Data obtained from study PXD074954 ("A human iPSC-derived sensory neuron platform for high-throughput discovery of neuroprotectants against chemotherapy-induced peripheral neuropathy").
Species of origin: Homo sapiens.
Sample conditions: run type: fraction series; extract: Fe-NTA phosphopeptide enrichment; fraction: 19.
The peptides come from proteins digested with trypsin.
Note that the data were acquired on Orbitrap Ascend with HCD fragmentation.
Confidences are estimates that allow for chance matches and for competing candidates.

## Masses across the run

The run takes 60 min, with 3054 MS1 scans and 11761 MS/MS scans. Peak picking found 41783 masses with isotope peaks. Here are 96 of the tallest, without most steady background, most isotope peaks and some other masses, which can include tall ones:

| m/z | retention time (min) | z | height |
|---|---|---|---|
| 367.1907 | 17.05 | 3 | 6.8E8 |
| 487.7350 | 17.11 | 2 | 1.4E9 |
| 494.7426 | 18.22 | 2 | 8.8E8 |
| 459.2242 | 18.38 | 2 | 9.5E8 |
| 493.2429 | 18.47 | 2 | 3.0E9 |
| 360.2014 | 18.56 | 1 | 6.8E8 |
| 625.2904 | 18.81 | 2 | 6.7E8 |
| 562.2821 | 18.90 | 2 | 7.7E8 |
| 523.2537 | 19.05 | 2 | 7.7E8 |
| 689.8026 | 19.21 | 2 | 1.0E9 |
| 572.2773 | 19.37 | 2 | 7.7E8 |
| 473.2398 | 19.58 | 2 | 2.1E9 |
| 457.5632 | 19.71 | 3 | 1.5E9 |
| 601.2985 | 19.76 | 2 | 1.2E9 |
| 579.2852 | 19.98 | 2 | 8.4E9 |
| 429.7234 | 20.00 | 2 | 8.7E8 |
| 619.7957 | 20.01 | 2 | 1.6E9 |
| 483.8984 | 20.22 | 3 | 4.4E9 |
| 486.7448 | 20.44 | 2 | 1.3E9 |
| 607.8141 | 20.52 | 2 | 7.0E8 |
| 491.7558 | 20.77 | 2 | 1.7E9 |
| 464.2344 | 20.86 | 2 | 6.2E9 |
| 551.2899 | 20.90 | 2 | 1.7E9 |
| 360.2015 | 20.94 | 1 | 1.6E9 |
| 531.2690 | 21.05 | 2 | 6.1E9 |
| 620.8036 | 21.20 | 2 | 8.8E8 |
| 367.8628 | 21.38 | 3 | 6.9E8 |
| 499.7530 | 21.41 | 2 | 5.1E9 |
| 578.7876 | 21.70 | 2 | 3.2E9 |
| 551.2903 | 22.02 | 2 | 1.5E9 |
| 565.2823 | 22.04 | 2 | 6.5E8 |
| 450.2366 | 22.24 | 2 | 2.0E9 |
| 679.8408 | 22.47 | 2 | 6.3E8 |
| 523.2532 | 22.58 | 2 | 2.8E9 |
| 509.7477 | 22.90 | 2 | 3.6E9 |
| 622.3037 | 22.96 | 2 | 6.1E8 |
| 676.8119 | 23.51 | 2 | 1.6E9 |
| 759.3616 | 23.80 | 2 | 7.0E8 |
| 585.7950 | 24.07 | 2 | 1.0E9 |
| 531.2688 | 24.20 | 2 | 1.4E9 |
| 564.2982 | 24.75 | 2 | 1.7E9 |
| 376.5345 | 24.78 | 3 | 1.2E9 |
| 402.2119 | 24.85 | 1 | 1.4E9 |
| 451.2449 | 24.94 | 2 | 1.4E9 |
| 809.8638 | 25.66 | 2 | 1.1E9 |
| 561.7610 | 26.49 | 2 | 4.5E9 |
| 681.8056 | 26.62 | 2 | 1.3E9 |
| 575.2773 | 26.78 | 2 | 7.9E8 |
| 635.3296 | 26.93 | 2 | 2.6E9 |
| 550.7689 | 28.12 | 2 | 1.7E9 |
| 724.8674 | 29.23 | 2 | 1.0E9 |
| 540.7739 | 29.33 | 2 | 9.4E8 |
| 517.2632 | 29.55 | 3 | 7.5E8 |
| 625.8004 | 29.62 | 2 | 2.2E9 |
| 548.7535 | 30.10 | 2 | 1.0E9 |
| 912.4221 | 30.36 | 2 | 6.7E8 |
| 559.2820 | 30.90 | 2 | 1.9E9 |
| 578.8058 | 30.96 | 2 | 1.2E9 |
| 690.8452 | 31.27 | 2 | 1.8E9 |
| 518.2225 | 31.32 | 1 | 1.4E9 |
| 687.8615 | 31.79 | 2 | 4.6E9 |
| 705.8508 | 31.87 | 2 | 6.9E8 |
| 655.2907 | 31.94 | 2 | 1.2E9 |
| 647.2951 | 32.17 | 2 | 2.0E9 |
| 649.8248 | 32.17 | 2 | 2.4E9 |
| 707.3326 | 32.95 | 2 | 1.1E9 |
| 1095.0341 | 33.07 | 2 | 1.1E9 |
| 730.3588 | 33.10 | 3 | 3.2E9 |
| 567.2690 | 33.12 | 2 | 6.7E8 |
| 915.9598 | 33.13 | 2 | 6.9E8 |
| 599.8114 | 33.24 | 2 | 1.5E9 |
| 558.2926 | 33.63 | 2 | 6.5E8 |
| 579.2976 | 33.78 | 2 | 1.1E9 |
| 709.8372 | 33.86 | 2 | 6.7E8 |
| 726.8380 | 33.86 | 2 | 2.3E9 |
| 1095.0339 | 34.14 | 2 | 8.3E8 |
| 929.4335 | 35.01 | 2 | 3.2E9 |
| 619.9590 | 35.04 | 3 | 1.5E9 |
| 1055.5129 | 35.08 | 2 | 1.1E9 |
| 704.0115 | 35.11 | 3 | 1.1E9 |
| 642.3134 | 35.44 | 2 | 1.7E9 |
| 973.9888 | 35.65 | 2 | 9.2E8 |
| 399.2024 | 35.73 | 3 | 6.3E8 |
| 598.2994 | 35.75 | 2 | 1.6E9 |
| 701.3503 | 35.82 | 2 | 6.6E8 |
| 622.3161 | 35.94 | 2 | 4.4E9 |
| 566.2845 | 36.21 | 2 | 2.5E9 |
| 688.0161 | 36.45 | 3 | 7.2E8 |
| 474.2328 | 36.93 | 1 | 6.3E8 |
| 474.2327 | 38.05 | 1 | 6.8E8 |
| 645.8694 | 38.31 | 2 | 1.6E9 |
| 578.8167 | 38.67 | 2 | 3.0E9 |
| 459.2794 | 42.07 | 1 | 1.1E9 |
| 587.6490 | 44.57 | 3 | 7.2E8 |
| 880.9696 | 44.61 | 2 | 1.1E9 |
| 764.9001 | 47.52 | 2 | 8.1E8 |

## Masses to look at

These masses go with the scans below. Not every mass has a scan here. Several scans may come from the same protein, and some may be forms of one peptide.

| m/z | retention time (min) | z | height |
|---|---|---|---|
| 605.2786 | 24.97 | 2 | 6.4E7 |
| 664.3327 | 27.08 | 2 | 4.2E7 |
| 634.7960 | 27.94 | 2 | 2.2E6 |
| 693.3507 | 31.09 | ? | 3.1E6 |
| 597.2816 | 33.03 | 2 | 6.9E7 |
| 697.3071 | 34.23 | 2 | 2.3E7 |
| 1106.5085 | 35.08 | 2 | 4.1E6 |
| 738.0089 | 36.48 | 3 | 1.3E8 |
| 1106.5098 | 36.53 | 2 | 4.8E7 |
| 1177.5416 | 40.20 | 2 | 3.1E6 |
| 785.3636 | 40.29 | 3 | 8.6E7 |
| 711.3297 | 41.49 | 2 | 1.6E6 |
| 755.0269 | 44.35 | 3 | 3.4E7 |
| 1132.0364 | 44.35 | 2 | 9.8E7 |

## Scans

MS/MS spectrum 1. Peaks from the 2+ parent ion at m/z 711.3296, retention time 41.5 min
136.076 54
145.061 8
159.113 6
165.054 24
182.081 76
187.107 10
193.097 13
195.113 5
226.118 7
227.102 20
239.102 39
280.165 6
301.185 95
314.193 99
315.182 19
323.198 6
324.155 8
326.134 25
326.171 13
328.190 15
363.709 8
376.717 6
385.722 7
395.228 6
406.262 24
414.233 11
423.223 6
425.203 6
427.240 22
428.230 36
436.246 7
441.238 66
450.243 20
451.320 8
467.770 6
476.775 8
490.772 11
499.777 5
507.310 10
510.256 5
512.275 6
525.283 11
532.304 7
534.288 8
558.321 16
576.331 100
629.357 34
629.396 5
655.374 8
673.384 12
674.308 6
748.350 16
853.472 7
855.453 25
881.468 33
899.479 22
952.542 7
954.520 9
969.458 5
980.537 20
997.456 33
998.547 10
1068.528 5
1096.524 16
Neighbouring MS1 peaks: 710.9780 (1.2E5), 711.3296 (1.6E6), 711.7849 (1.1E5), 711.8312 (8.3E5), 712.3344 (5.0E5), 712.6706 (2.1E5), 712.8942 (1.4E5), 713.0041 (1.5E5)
Call: (tmtpro)-TTS(ph)PPEVSGY
Probability correct: 99%
Other contenders: none in contention
From: Microtubule-associated protein 1B (MAP1B, P46821)
What each peak is:
136.076  Y immonium
182.081  y1
239.102  y2
324.155  internal PPE
326.134  y3
326.171  internal PEV
406.262  b1
423.223  internal PPEV
425.203  y4
507.310  b2
510.256  internal PPEVS
576.331  b3-98
673.384  b4-98
674.308  b3
748.350  y7
899.479  b6-98
969.458  a6
997.456  b6
998.547  b7-98
1068.528  a7
1096.524  b7

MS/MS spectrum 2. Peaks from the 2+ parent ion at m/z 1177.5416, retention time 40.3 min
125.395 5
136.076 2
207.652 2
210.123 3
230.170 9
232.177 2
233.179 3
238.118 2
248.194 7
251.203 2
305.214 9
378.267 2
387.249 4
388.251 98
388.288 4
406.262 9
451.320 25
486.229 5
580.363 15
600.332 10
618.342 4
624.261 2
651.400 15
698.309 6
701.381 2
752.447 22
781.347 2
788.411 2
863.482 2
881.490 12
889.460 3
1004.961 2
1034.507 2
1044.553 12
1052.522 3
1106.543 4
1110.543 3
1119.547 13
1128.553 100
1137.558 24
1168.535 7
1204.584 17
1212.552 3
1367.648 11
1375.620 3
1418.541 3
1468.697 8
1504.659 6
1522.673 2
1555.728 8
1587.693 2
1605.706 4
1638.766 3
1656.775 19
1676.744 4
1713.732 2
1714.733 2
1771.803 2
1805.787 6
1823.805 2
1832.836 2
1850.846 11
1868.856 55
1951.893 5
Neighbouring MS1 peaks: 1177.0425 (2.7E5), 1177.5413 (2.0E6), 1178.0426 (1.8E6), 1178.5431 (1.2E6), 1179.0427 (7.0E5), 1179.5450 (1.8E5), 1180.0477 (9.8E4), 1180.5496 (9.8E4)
Call: (tmtpro)-T(ph)PDTSTYC(cam)YETAEK(tmtpro)
Probability correct: 99%
Other contenders: none in contention
From: Microtubule-associated protein 1B (MAP1B, P46821)
What each peak is:
136.076  Y immonium
305.214  intact tag
451.320  y1
486.229  b1
580.363  y2
600.332  b3-98
651.400  y3
698.309  b3
701.381  b4-98
752.447  y4
781.347  b4-18
788.411  b5-98
863.482  y5-18
881.490  y5
889.460  b6-98
1044.553  y6
1052.522  b7-98
1128.553  precursor-98^2+
1168.535  precursor-18^2+
1204.584  y7
1212.552  b8-98
1367.648  y8
1375.620  b9-98
1468.697  y9
1504.659  b10-98
1555.728  y10
1605.706  b11-98
1638.766  y11-18
1656.775  y11
1676.744  b12-98
1771.803  y12
1805.787  b13-98
1850.846  y13-18
1868.856  y13

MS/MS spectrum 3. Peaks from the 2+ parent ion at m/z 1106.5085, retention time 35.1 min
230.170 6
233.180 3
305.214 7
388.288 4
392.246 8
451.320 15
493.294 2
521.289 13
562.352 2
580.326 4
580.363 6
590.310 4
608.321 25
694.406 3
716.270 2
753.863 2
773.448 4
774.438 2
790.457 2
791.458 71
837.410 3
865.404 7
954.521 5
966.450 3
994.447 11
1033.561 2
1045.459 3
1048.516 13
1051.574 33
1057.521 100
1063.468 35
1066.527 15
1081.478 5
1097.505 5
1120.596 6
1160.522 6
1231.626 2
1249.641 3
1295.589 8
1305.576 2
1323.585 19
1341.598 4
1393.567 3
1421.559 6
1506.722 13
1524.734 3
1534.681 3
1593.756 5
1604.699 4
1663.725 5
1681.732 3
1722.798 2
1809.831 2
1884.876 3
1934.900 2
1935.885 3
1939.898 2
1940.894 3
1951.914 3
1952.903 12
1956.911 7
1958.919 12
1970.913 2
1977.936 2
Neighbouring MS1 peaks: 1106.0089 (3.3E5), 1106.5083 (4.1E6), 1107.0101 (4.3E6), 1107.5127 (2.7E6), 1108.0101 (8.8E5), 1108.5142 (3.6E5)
Call: (tmtpro)-SESPC(cam)ES(ph)PYPNEK(tmtpro)
Probability correct: 99%
Other contenders: none in contention
From: THO complex subunit 2 (THOC2, Q8NI27)
What each peak is:
305.214  intact tag
392.246  b1
451.320  y1
493.294  a2
521.289  b2
562.352  y2-18
580.326  a3
580.363  y2
590.310  b3-18
608.321  b3
694.406  y3
753.863  y10-98^2+
773.448  y4-18
774.438  y4-17
791.458  y4
837.410  a5
865.404  b5
954.521  y5
966.450  a6
994.447  b6
1033.561  y6-18
1051.574  y6
1057.521  precursor-98^2+
1063.468  b7-98
1097.505  precursor-18^2+
1120.596  y7-98
1160.522  b8-98
1249.641  y8-98
1323.585  b9-98
1393.567  a9
1421.559  b9
1506.722  y10-98
1534.681  b11-98
1593.756  y11-98
1604.699  y10
1663.725  b12-98
1722.798  y12-98

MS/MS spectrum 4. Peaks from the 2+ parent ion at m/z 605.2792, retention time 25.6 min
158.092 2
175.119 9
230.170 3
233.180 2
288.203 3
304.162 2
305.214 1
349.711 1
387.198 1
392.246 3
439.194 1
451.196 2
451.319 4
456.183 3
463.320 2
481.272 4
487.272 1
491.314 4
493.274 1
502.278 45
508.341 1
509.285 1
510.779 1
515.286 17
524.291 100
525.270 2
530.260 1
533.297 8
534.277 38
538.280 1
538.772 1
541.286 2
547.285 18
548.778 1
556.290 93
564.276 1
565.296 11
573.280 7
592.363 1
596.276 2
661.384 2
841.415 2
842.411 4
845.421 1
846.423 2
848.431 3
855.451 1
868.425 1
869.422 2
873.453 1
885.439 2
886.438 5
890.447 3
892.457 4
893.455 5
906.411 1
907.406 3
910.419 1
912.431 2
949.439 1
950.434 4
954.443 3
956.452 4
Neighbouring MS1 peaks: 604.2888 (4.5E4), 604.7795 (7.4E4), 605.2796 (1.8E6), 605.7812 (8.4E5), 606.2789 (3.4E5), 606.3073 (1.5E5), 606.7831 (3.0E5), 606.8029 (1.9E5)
Call: (tmtpro)-SVTS(ph)M(ox)ER
Probability correct: 95%
Other contenders: none in contention
From: Tyrosine-protein kinase Fer (FER, P16591)
What each peak is:
158.092  y1-17
175.119  y1
304.162  y2
305.214  intact tag
387.198  y3-64
392.246  b1
451.196  y3
463.320  a2
491.314  b2
556.290  precursor-98^2+
573.280  precursor-64^2+
592.363  b3
596.276  precursor-18^2+
661.384  b4-98

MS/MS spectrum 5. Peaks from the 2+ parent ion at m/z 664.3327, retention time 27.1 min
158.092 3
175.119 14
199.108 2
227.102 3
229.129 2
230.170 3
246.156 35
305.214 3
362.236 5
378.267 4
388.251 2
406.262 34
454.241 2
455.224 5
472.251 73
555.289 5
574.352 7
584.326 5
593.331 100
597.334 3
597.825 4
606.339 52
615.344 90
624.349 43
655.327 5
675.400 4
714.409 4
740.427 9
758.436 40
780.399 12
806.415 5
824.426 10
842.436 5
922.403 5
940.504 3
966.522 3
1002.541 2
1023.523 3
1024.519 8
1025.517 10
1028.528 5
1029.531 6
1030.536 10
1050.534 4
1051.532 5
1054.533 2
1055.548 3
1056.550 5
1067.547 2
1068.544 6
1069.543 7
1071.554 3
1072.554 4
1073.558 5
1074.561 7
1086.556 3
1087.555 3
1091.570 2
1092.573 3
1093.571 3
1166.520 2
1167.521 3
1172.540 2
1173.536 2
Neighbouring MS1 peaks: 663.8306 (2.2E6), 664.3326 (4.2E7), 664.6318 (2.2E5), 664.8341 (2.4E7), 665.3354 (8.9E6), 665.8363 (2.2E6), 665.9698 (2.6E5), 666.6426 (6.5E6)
Call: (tmtpro)-TPATT(ph)PEAR
Probability correct: 99%
Other contenders: none in contention
From: THO complex subunit 2 (THOC2, Q8NI27)
What each peak is:
158.092  y1-17
175.119  y1
199.108  internal PE-28
227.102  internal PE
229.129  y2-17
246.156  y2
305.214  intact tag
378.267  a1
406.262  b1
454.241  y4-18
455.224  y4-17
472.251  y4
555.289  y5-98
574.352  b3
615.344  precursor-98^2+
655.327  precursor-18^2+
675.400  b4
758.436  b5-98
824.426  y8-98
922.403  y8

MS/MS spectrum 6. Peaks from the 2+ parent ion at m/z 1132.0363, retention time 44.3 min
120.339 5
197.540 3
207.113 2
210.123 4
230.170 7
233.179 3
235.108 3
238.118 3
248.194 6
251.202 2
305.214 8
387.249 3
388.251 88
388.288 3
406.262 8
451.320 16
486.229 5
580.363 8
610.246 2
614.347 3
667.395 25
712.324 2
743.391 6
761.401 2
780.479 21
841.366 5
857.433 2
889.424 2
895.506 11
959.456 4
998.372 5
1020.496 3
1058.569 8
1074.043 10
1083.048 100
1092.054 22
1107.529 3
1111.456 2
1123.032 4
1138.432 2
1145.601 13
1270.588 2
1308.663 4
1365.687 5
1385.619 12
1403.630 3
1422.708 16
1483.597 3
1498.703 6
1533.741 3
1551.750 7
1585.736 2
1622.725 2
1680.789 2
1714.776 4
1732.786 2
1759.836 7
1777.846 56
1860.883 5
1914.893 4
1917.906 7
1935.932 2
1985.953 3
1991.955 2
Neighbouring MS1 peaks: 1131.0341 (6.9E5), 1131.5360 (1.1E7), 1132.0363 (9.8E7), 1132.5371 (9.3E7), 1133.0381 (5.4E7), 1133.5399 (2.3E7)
Call: (tmtpro)-T(ph)PEEGGYSYDISEK(tmtpro)
Probability correct: 99%
Other contenders: none in contention
From: Microtubule-associated protein 1B (MAP1B, P46821)
What each peak is:
305.214  intact tag
451.320  y1
486.229  b1
580.363  y2
614.347  b3-98
667.395  y3
712.324  b3
743.391  b4-98
780.479  y4
841.366  b4
857.433  b6-98
889.424  y13^2+
895.506  y5
1020.496  b7-98
1058.569  y6
1083.048  precursor-98^2+
1107.529  b8-98
1123.032  precursor-18^2+
1145.601  y7
1270.588  b9-98
1308.663  y8
1365.687  y9
1385.619  b10-98
1422.708  y10
1483.597  b10
1498.703  b11-98
1533.741  y11-18
1551.750  y11
1585.736  b12-98
1680.789  y12
1714.776  b13-98
1759.836  y13-18
1777.846  y13

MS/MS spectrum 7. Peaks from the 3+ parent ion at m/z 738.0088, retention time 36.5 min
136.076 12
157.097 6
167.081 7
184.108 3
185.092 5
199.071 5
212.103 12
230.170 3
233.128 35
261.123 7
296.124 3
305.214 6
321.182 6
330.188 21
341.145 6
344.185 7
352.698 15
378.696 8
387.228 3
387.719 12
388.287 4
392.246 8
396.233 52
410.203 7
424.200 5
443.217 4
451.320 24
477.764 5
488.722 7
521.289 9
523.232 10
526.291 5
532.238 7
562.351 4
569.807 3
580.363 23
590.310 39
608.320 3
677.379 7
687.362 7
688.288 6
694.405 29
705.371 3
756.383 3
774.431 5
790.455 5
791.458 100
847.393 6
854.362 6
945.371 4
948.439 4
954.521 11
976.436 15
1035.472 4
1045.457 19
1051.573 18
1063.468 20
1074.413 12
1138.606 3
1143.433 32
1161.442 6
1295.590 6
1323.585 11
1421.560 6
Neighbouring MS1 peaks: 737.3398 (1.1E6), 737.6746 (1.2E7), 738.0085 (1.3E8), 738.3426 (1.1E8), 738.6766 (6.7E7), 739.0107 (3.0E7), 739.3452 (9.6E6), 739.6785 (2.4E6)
The same neutral mass as scan 3, in a different charge state. A modification may sit on another residue here, which would move the fragments between the two sites. Shared peaks include scan 3's b2, b9, y1, y2, y3, y4, y5 and y6.
Call: (tmtpro)-SES(ph)PC(cam)ESPYPNEK(tmtpro)
Probability correct: 99%
Other contenders: none in contention
From: THO complex subunit 2 (THOC2, Q8NI27)
What each peak is:
136.076  Y immonium
157.097  internal SP-28
167.081  internal SP-18
184.108  internal PN-28
185.092  internal SP
212.103  internal PN
233.128  internal PY-28
261.123  internal PY
305.214  intact tag
341.145  internal PNE
387.228  y4-18^2+
387.719  y4-17^2+
392.246  b1
396.233  y4^2+
451.320  y1
477.764  y5^2+
521.289  b2
526.291  y6^2+
562.351  y2-18
569.807  y7^2+
580.363  y2
590.310  b3-98
677.379  y3-17
687.362  b4-98
688.288  b3
694.405  y3
774.431  y4-17
791.458  y4
847.393  b5-98
945.371  b5
954.521  y5
976.436  b6-98
1051.573  y6
1063.468  b7-98
1074.413  b6
1138.606  y7
1143.433  b7-18
1161.442  b7
1323.585  b9-98
1421.560  b9

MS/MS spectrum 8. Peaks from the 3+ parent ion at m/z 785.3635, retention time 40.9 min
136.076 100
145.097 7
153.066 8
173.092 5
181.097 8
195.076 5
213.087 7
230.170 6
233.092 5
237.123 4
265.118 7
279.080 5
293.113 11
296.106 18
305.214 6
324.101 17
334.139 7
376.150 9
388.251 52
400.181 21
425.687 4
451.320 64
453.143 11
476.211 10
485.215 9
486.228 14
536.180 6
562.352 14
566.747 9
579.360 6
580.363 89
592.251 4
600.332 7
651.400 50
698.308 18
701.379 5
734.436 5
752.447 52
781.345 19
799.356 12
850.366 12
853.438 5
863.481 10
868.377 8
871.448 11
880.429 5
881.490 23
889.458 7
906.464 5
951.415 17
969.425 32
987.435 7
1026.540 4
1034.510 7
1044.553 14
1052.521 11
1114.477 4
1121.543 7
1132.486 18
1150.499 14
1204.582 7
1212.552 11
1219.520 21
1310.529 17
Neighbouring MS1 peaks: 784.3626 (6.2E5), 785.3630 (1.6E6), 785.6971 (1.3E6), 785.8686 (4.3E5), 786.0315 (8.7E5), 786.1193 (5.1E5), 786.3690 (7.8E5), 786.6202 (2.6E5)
Same neutral mass as scan 2, at another charge. Shared peaks include scan 2's b3, y1, y2, y3, y4, y5, y6 and y7.
Call: (tmtpro)-T(ph)PDTSTYC(cam)YETAEK(tmtpro)
Probability correct: 99%
Other contenders: none in contention
From: Microtubule-associated protein 1B (MAP1B, P46821)
What each peak is:
136.076  Y immonium
145.097  internal TA-28
173.092  internal TA
213.087  internal PD
237.123  internal TY-28
265.118  internal TY
293.113  internal YE
296.106  internal YC(cam)-28
305.214  intact tag
324.101  internal YC(cam)
451.320  y1
453.143  internal C(cam)YE
486.228  b1
562.352  y2-18
580.363  y2
600.332  b3-98
651.400  y3
698.308  b3
701.379  b4-98
734.436  y4-18
752.447  y4
781.345  b4-18
799.356  b4
863.481  y5-18
868.377  b5-18
881.490  y5
889.458  b6-98
969.425  b6-18
987.435  b6
1026.540  y6-18
1044.553  y6
1052.521  b7-98
1132.486  b7-18
1150.499  b7
1204.582  y7
1212.552  b8-98
1310.529  b8

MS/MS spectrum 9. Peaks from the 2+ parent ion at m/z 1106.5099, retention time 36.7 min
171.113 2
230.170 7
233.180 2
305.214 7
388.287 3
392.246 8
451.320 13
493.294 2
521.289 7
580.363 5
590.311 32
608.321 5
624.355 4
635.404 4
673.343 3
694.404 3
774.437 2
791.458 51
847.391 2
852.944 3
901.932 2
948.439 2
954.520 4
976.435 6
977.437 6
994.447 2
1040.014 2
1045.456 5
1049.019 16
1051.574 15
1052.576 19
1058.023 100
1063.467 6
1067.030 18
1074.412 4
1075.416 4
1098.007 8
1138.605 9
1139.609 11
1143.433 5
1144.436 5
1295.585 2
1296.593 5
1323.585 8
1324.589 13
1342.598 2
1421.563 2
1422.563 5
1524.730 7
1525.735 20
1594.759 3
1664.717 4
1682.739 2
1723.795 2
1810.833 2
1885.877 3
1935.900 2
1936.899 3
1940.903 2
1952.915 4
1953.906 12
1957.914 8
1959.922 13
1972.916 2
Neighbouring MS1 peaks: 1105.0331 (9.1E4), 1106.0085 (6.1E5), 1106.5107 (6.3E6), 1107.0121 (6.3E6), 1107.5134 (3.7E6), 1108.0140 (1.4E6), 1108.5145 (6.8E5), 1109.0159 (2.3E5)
The same neutral mass as scan 7, in a different charge state and at about the same time. The peaks in common include scan 7's b9, y1, y2, y3, y4, y5, y6 and y7.
Call: (tmtpro)-SES(ph)PC(cam)ESPYPNEK(tmtpro)
Probability correct: 99%
Other contenders: none in contention
From: THO complex subunit 2 (THOC2, Q8NI27)
What each peak is:
305.214  intact tag
392.246  b1
451.320  y1
493.294  a2
521.289  b2
580.363  y2
590.311  b3-98
694.404  y3
774.437  y4-17
791.458  y4
847.391  b5-98
954.520  y5
976.435  b6-98
977.437  b6-98 M+1
1051.574  y6
1052.576  y6 M+1
1063.467  b7-98
1074.412  b6
1075.416  b6 M+1
1138.605  y7
1139.609  y7 M+1
1143.433  b7-18
1144.436  b7-18 M+1
1323.585  b9-98
1421.563  b9
1524.730  y10

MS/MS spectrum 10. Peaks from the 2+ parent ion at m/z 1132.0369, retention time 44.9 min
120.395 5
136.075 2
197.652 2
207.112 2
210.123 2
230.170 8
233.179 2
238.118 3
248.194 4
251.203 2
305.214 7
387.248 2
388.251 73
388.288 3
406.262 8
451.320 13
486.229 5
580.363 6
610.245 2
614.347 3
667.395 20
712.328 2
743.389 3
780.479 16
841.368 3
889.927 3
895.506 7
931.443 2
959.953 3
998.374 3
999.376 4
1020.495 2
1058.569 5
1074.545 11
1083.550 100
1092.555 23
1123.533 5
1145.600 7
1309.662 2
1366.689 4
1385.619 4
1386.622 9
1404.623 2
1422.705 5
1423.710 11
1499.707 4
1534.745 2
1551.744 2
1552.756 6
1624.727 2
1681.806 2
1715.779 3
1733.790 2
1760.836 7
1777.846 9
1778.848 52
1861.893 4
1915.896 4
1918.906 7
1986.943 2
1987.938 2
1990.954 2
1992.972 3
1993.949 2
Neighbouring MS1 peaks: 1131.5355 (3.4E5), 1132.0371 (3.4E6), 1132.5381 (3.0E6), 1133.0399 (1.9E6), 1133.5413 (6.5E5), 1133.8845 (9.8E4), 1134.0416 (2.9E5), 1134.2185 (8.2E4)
The same precursor as scan 6. Shared peaks include that scan's y3, y4, y5, y6, y7, y10, y11 and y13.
Call: (tmtpro)-T(ph)PEEGGYSYDISEK(tmtpro)
Probability correct: 99%
Other contenders: none in contention
From: Microtubule-associated protein 1B (MAP1B, P46821)
What each peak is:
136.075  Y immonium
305.214  intact tag
451.320  y1
486.229  b1
580.363  y2
614.347  b3-98
667.395  y3
712.328  b3
743.389  b4-98
780.479  y4
841.368  b4
895.506  y5
1020.495  b7-98
1058.569  y6
1123.533  precursor-17^2+
1145.600  y7
1385.619  b10-98
1422.705  y10
1551.744  y11
1777.846  y13

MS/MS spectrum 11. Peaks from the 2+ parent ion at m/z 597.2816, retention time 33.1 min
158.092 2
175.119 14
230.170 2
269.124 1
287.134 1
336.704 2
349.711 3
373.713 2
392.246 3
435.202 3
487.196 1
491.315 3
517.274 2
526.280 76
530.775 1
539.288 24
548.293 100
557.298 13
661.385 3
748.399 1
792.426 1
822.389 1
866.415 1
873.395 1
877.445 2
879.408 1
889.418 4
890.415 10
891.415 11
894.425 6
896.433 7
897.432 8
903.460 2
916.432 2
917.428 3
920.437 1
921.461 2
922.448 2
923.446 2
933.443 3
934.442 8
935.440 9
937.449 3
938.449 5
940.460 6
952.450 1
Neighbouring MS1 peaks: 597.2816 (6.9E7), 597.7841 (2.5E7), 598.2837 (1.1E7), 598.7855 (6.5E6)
Relative to scan 4, this peptide measures about 16.00 Da lighter. Recurring here: scan 4's b1, b2 and y1. Shifted by that mass: that scan's y3 to 435.202.
Call: (tmtpro)-SVTS(ph)MER
Probability correct: 65%
Other contenders: (tmtpro)-SVT(ph)SMER [30%]
From: Tyrosine-protein kinase Fer (FER, P16591)
What each peak is for the first candidate:
158.092  y1-17
175.119  y1
287.134  y2-17
392.246  b1
435.202  y3
491.315  b2
548.293  precursor-98^2+
661.385  b4-98
792.426  b5-98
921.461  b6-98

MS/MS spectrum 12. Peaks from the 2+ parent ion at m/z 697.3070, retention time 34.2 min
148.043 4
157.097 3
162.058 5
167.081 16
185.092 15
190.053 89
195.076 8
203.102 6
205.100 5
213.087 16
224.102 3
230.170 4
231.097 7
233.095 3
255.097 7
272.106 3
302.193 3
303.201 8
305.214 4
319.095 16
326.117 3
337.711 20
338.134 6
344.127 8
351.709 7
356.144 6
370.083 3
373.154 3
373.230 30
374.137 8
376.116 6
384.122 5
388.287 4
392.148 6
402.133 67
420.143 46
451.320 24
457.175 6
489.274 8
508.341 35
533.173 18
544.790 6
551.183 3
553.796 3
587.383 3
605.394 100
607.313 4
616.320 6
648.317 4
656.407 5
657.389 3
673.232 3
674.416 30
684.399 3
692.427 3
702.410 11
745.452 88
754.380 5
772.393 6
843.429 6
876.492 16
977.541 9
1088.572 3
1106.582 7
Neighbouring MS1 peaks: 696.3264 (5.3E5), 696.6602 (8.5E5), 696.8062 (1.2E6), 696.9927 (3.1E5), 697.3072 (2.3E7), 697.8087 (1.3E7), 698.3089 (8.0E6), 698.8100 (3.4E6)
Call: (ac)-M(ox)ETMAS(ph)PGK(tmtpro)
Probability correct: 99%
Other contenders: none in contention
From: Importin subunit alpha-7 (KPNA6, O60684)
What each peak is:
162.058  a1
190.053  b1
203.102  internal ET-28
205.100  internal TM-28
213.087  internal ET-18
231.097  internal ET
233.095  internal TM
255.097  b2-64
305.214  intact tag
319.095  b2
337.711  y4-98^2+
356.144  b3-64
370.083  internal MAS(ph)
373.230  y5-98^2+
392.148  a3
402.133  b3-18
420.143  b3
451.320  y1
489.274  y7-98^2+
508.341  y2
533.173  b4-18
551.183  b4
553.796  y8-98^2+
587.383  y3-18
605.394  y3
648.317  precursor-98^2+
674.416  y4-98
745.452  y5-98
754.380  y4-18
772.393  y4
843.429  y5
876.492  y6-98
977.541  y7-98
1106.582  y8-98

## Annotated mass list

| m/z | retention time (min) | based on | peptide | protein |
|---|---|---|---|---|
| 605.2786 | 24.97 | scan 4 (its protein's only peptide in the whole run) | (tmtpro)-SVTS(ph)M(ox)ER | FER (rests on one peptide) |
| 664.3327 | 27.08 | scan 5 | (tmtpro)-TPATT(ph)PEAR | THOC2 |
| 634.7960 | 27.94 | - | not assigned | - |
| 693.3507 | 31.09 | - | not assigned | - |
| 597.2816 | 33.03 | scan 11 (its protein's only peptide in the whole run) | (tmtpro)-SVTS(ph)MER (site uncertain) | FER (rests on one peptide) |
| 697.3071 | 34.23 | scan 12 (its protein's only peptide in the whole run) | (ac)-M(ox)ETMAS(ph)PGK(tmtpro) | KPNA6 (rests on one peptide) |
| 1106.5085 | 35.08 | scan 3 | (tmtpro)-SESPC(cam)ES(ph)PYPNEK(tmtpro) | THOC2 |
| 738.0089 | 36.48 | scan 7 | (tmtpro)-SES(ph)PC(cam)ESPYPNEK(tmtpro) | THOC2 |
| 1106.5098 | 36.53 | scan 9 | (tmtpro)-SES(ph)PC(cam)ESPYPNEK(tmtpro) | THOC2 |
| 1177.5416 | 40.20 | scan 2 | (tmtpro)-T(ph)PDTSTYC(cam)YETAEK(tmtpro) | MAP1B |
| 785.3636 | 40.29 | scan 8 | (tmtpro)-T(ph)PDTSTYC(cam)YETAEK(tmtpro) | MAP1B |
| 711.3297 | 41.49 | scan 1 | (tmtpro)-TTS(ph)PPEVSGY | MAP1B |
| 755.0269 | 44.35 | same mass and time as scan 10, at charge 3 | (tmtpro)-T(ph)PEEGGYSYDISEK(tmtpro) | MAP1B |
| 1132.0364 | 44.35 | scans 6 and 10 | (tmtpro)-T(ph)PEEGGYSYDISEK(tmtpro) | MAP1B |

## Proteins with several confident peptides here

- Scans 1, 2, 6, 8 and 10: 3 peptides of Microtubule-associated protein 1B (MAP1B, P46821). These scans cover residues 1949-1972 and 2034-2047 of its 2468 residues.
- Scans 3, 5, 7 and 9: 2 peptides of THO complex subunit 2 (THOC2, Q8NI27). These scans cover residues 1285-1293 and 1514-1526 of its 1593 residues.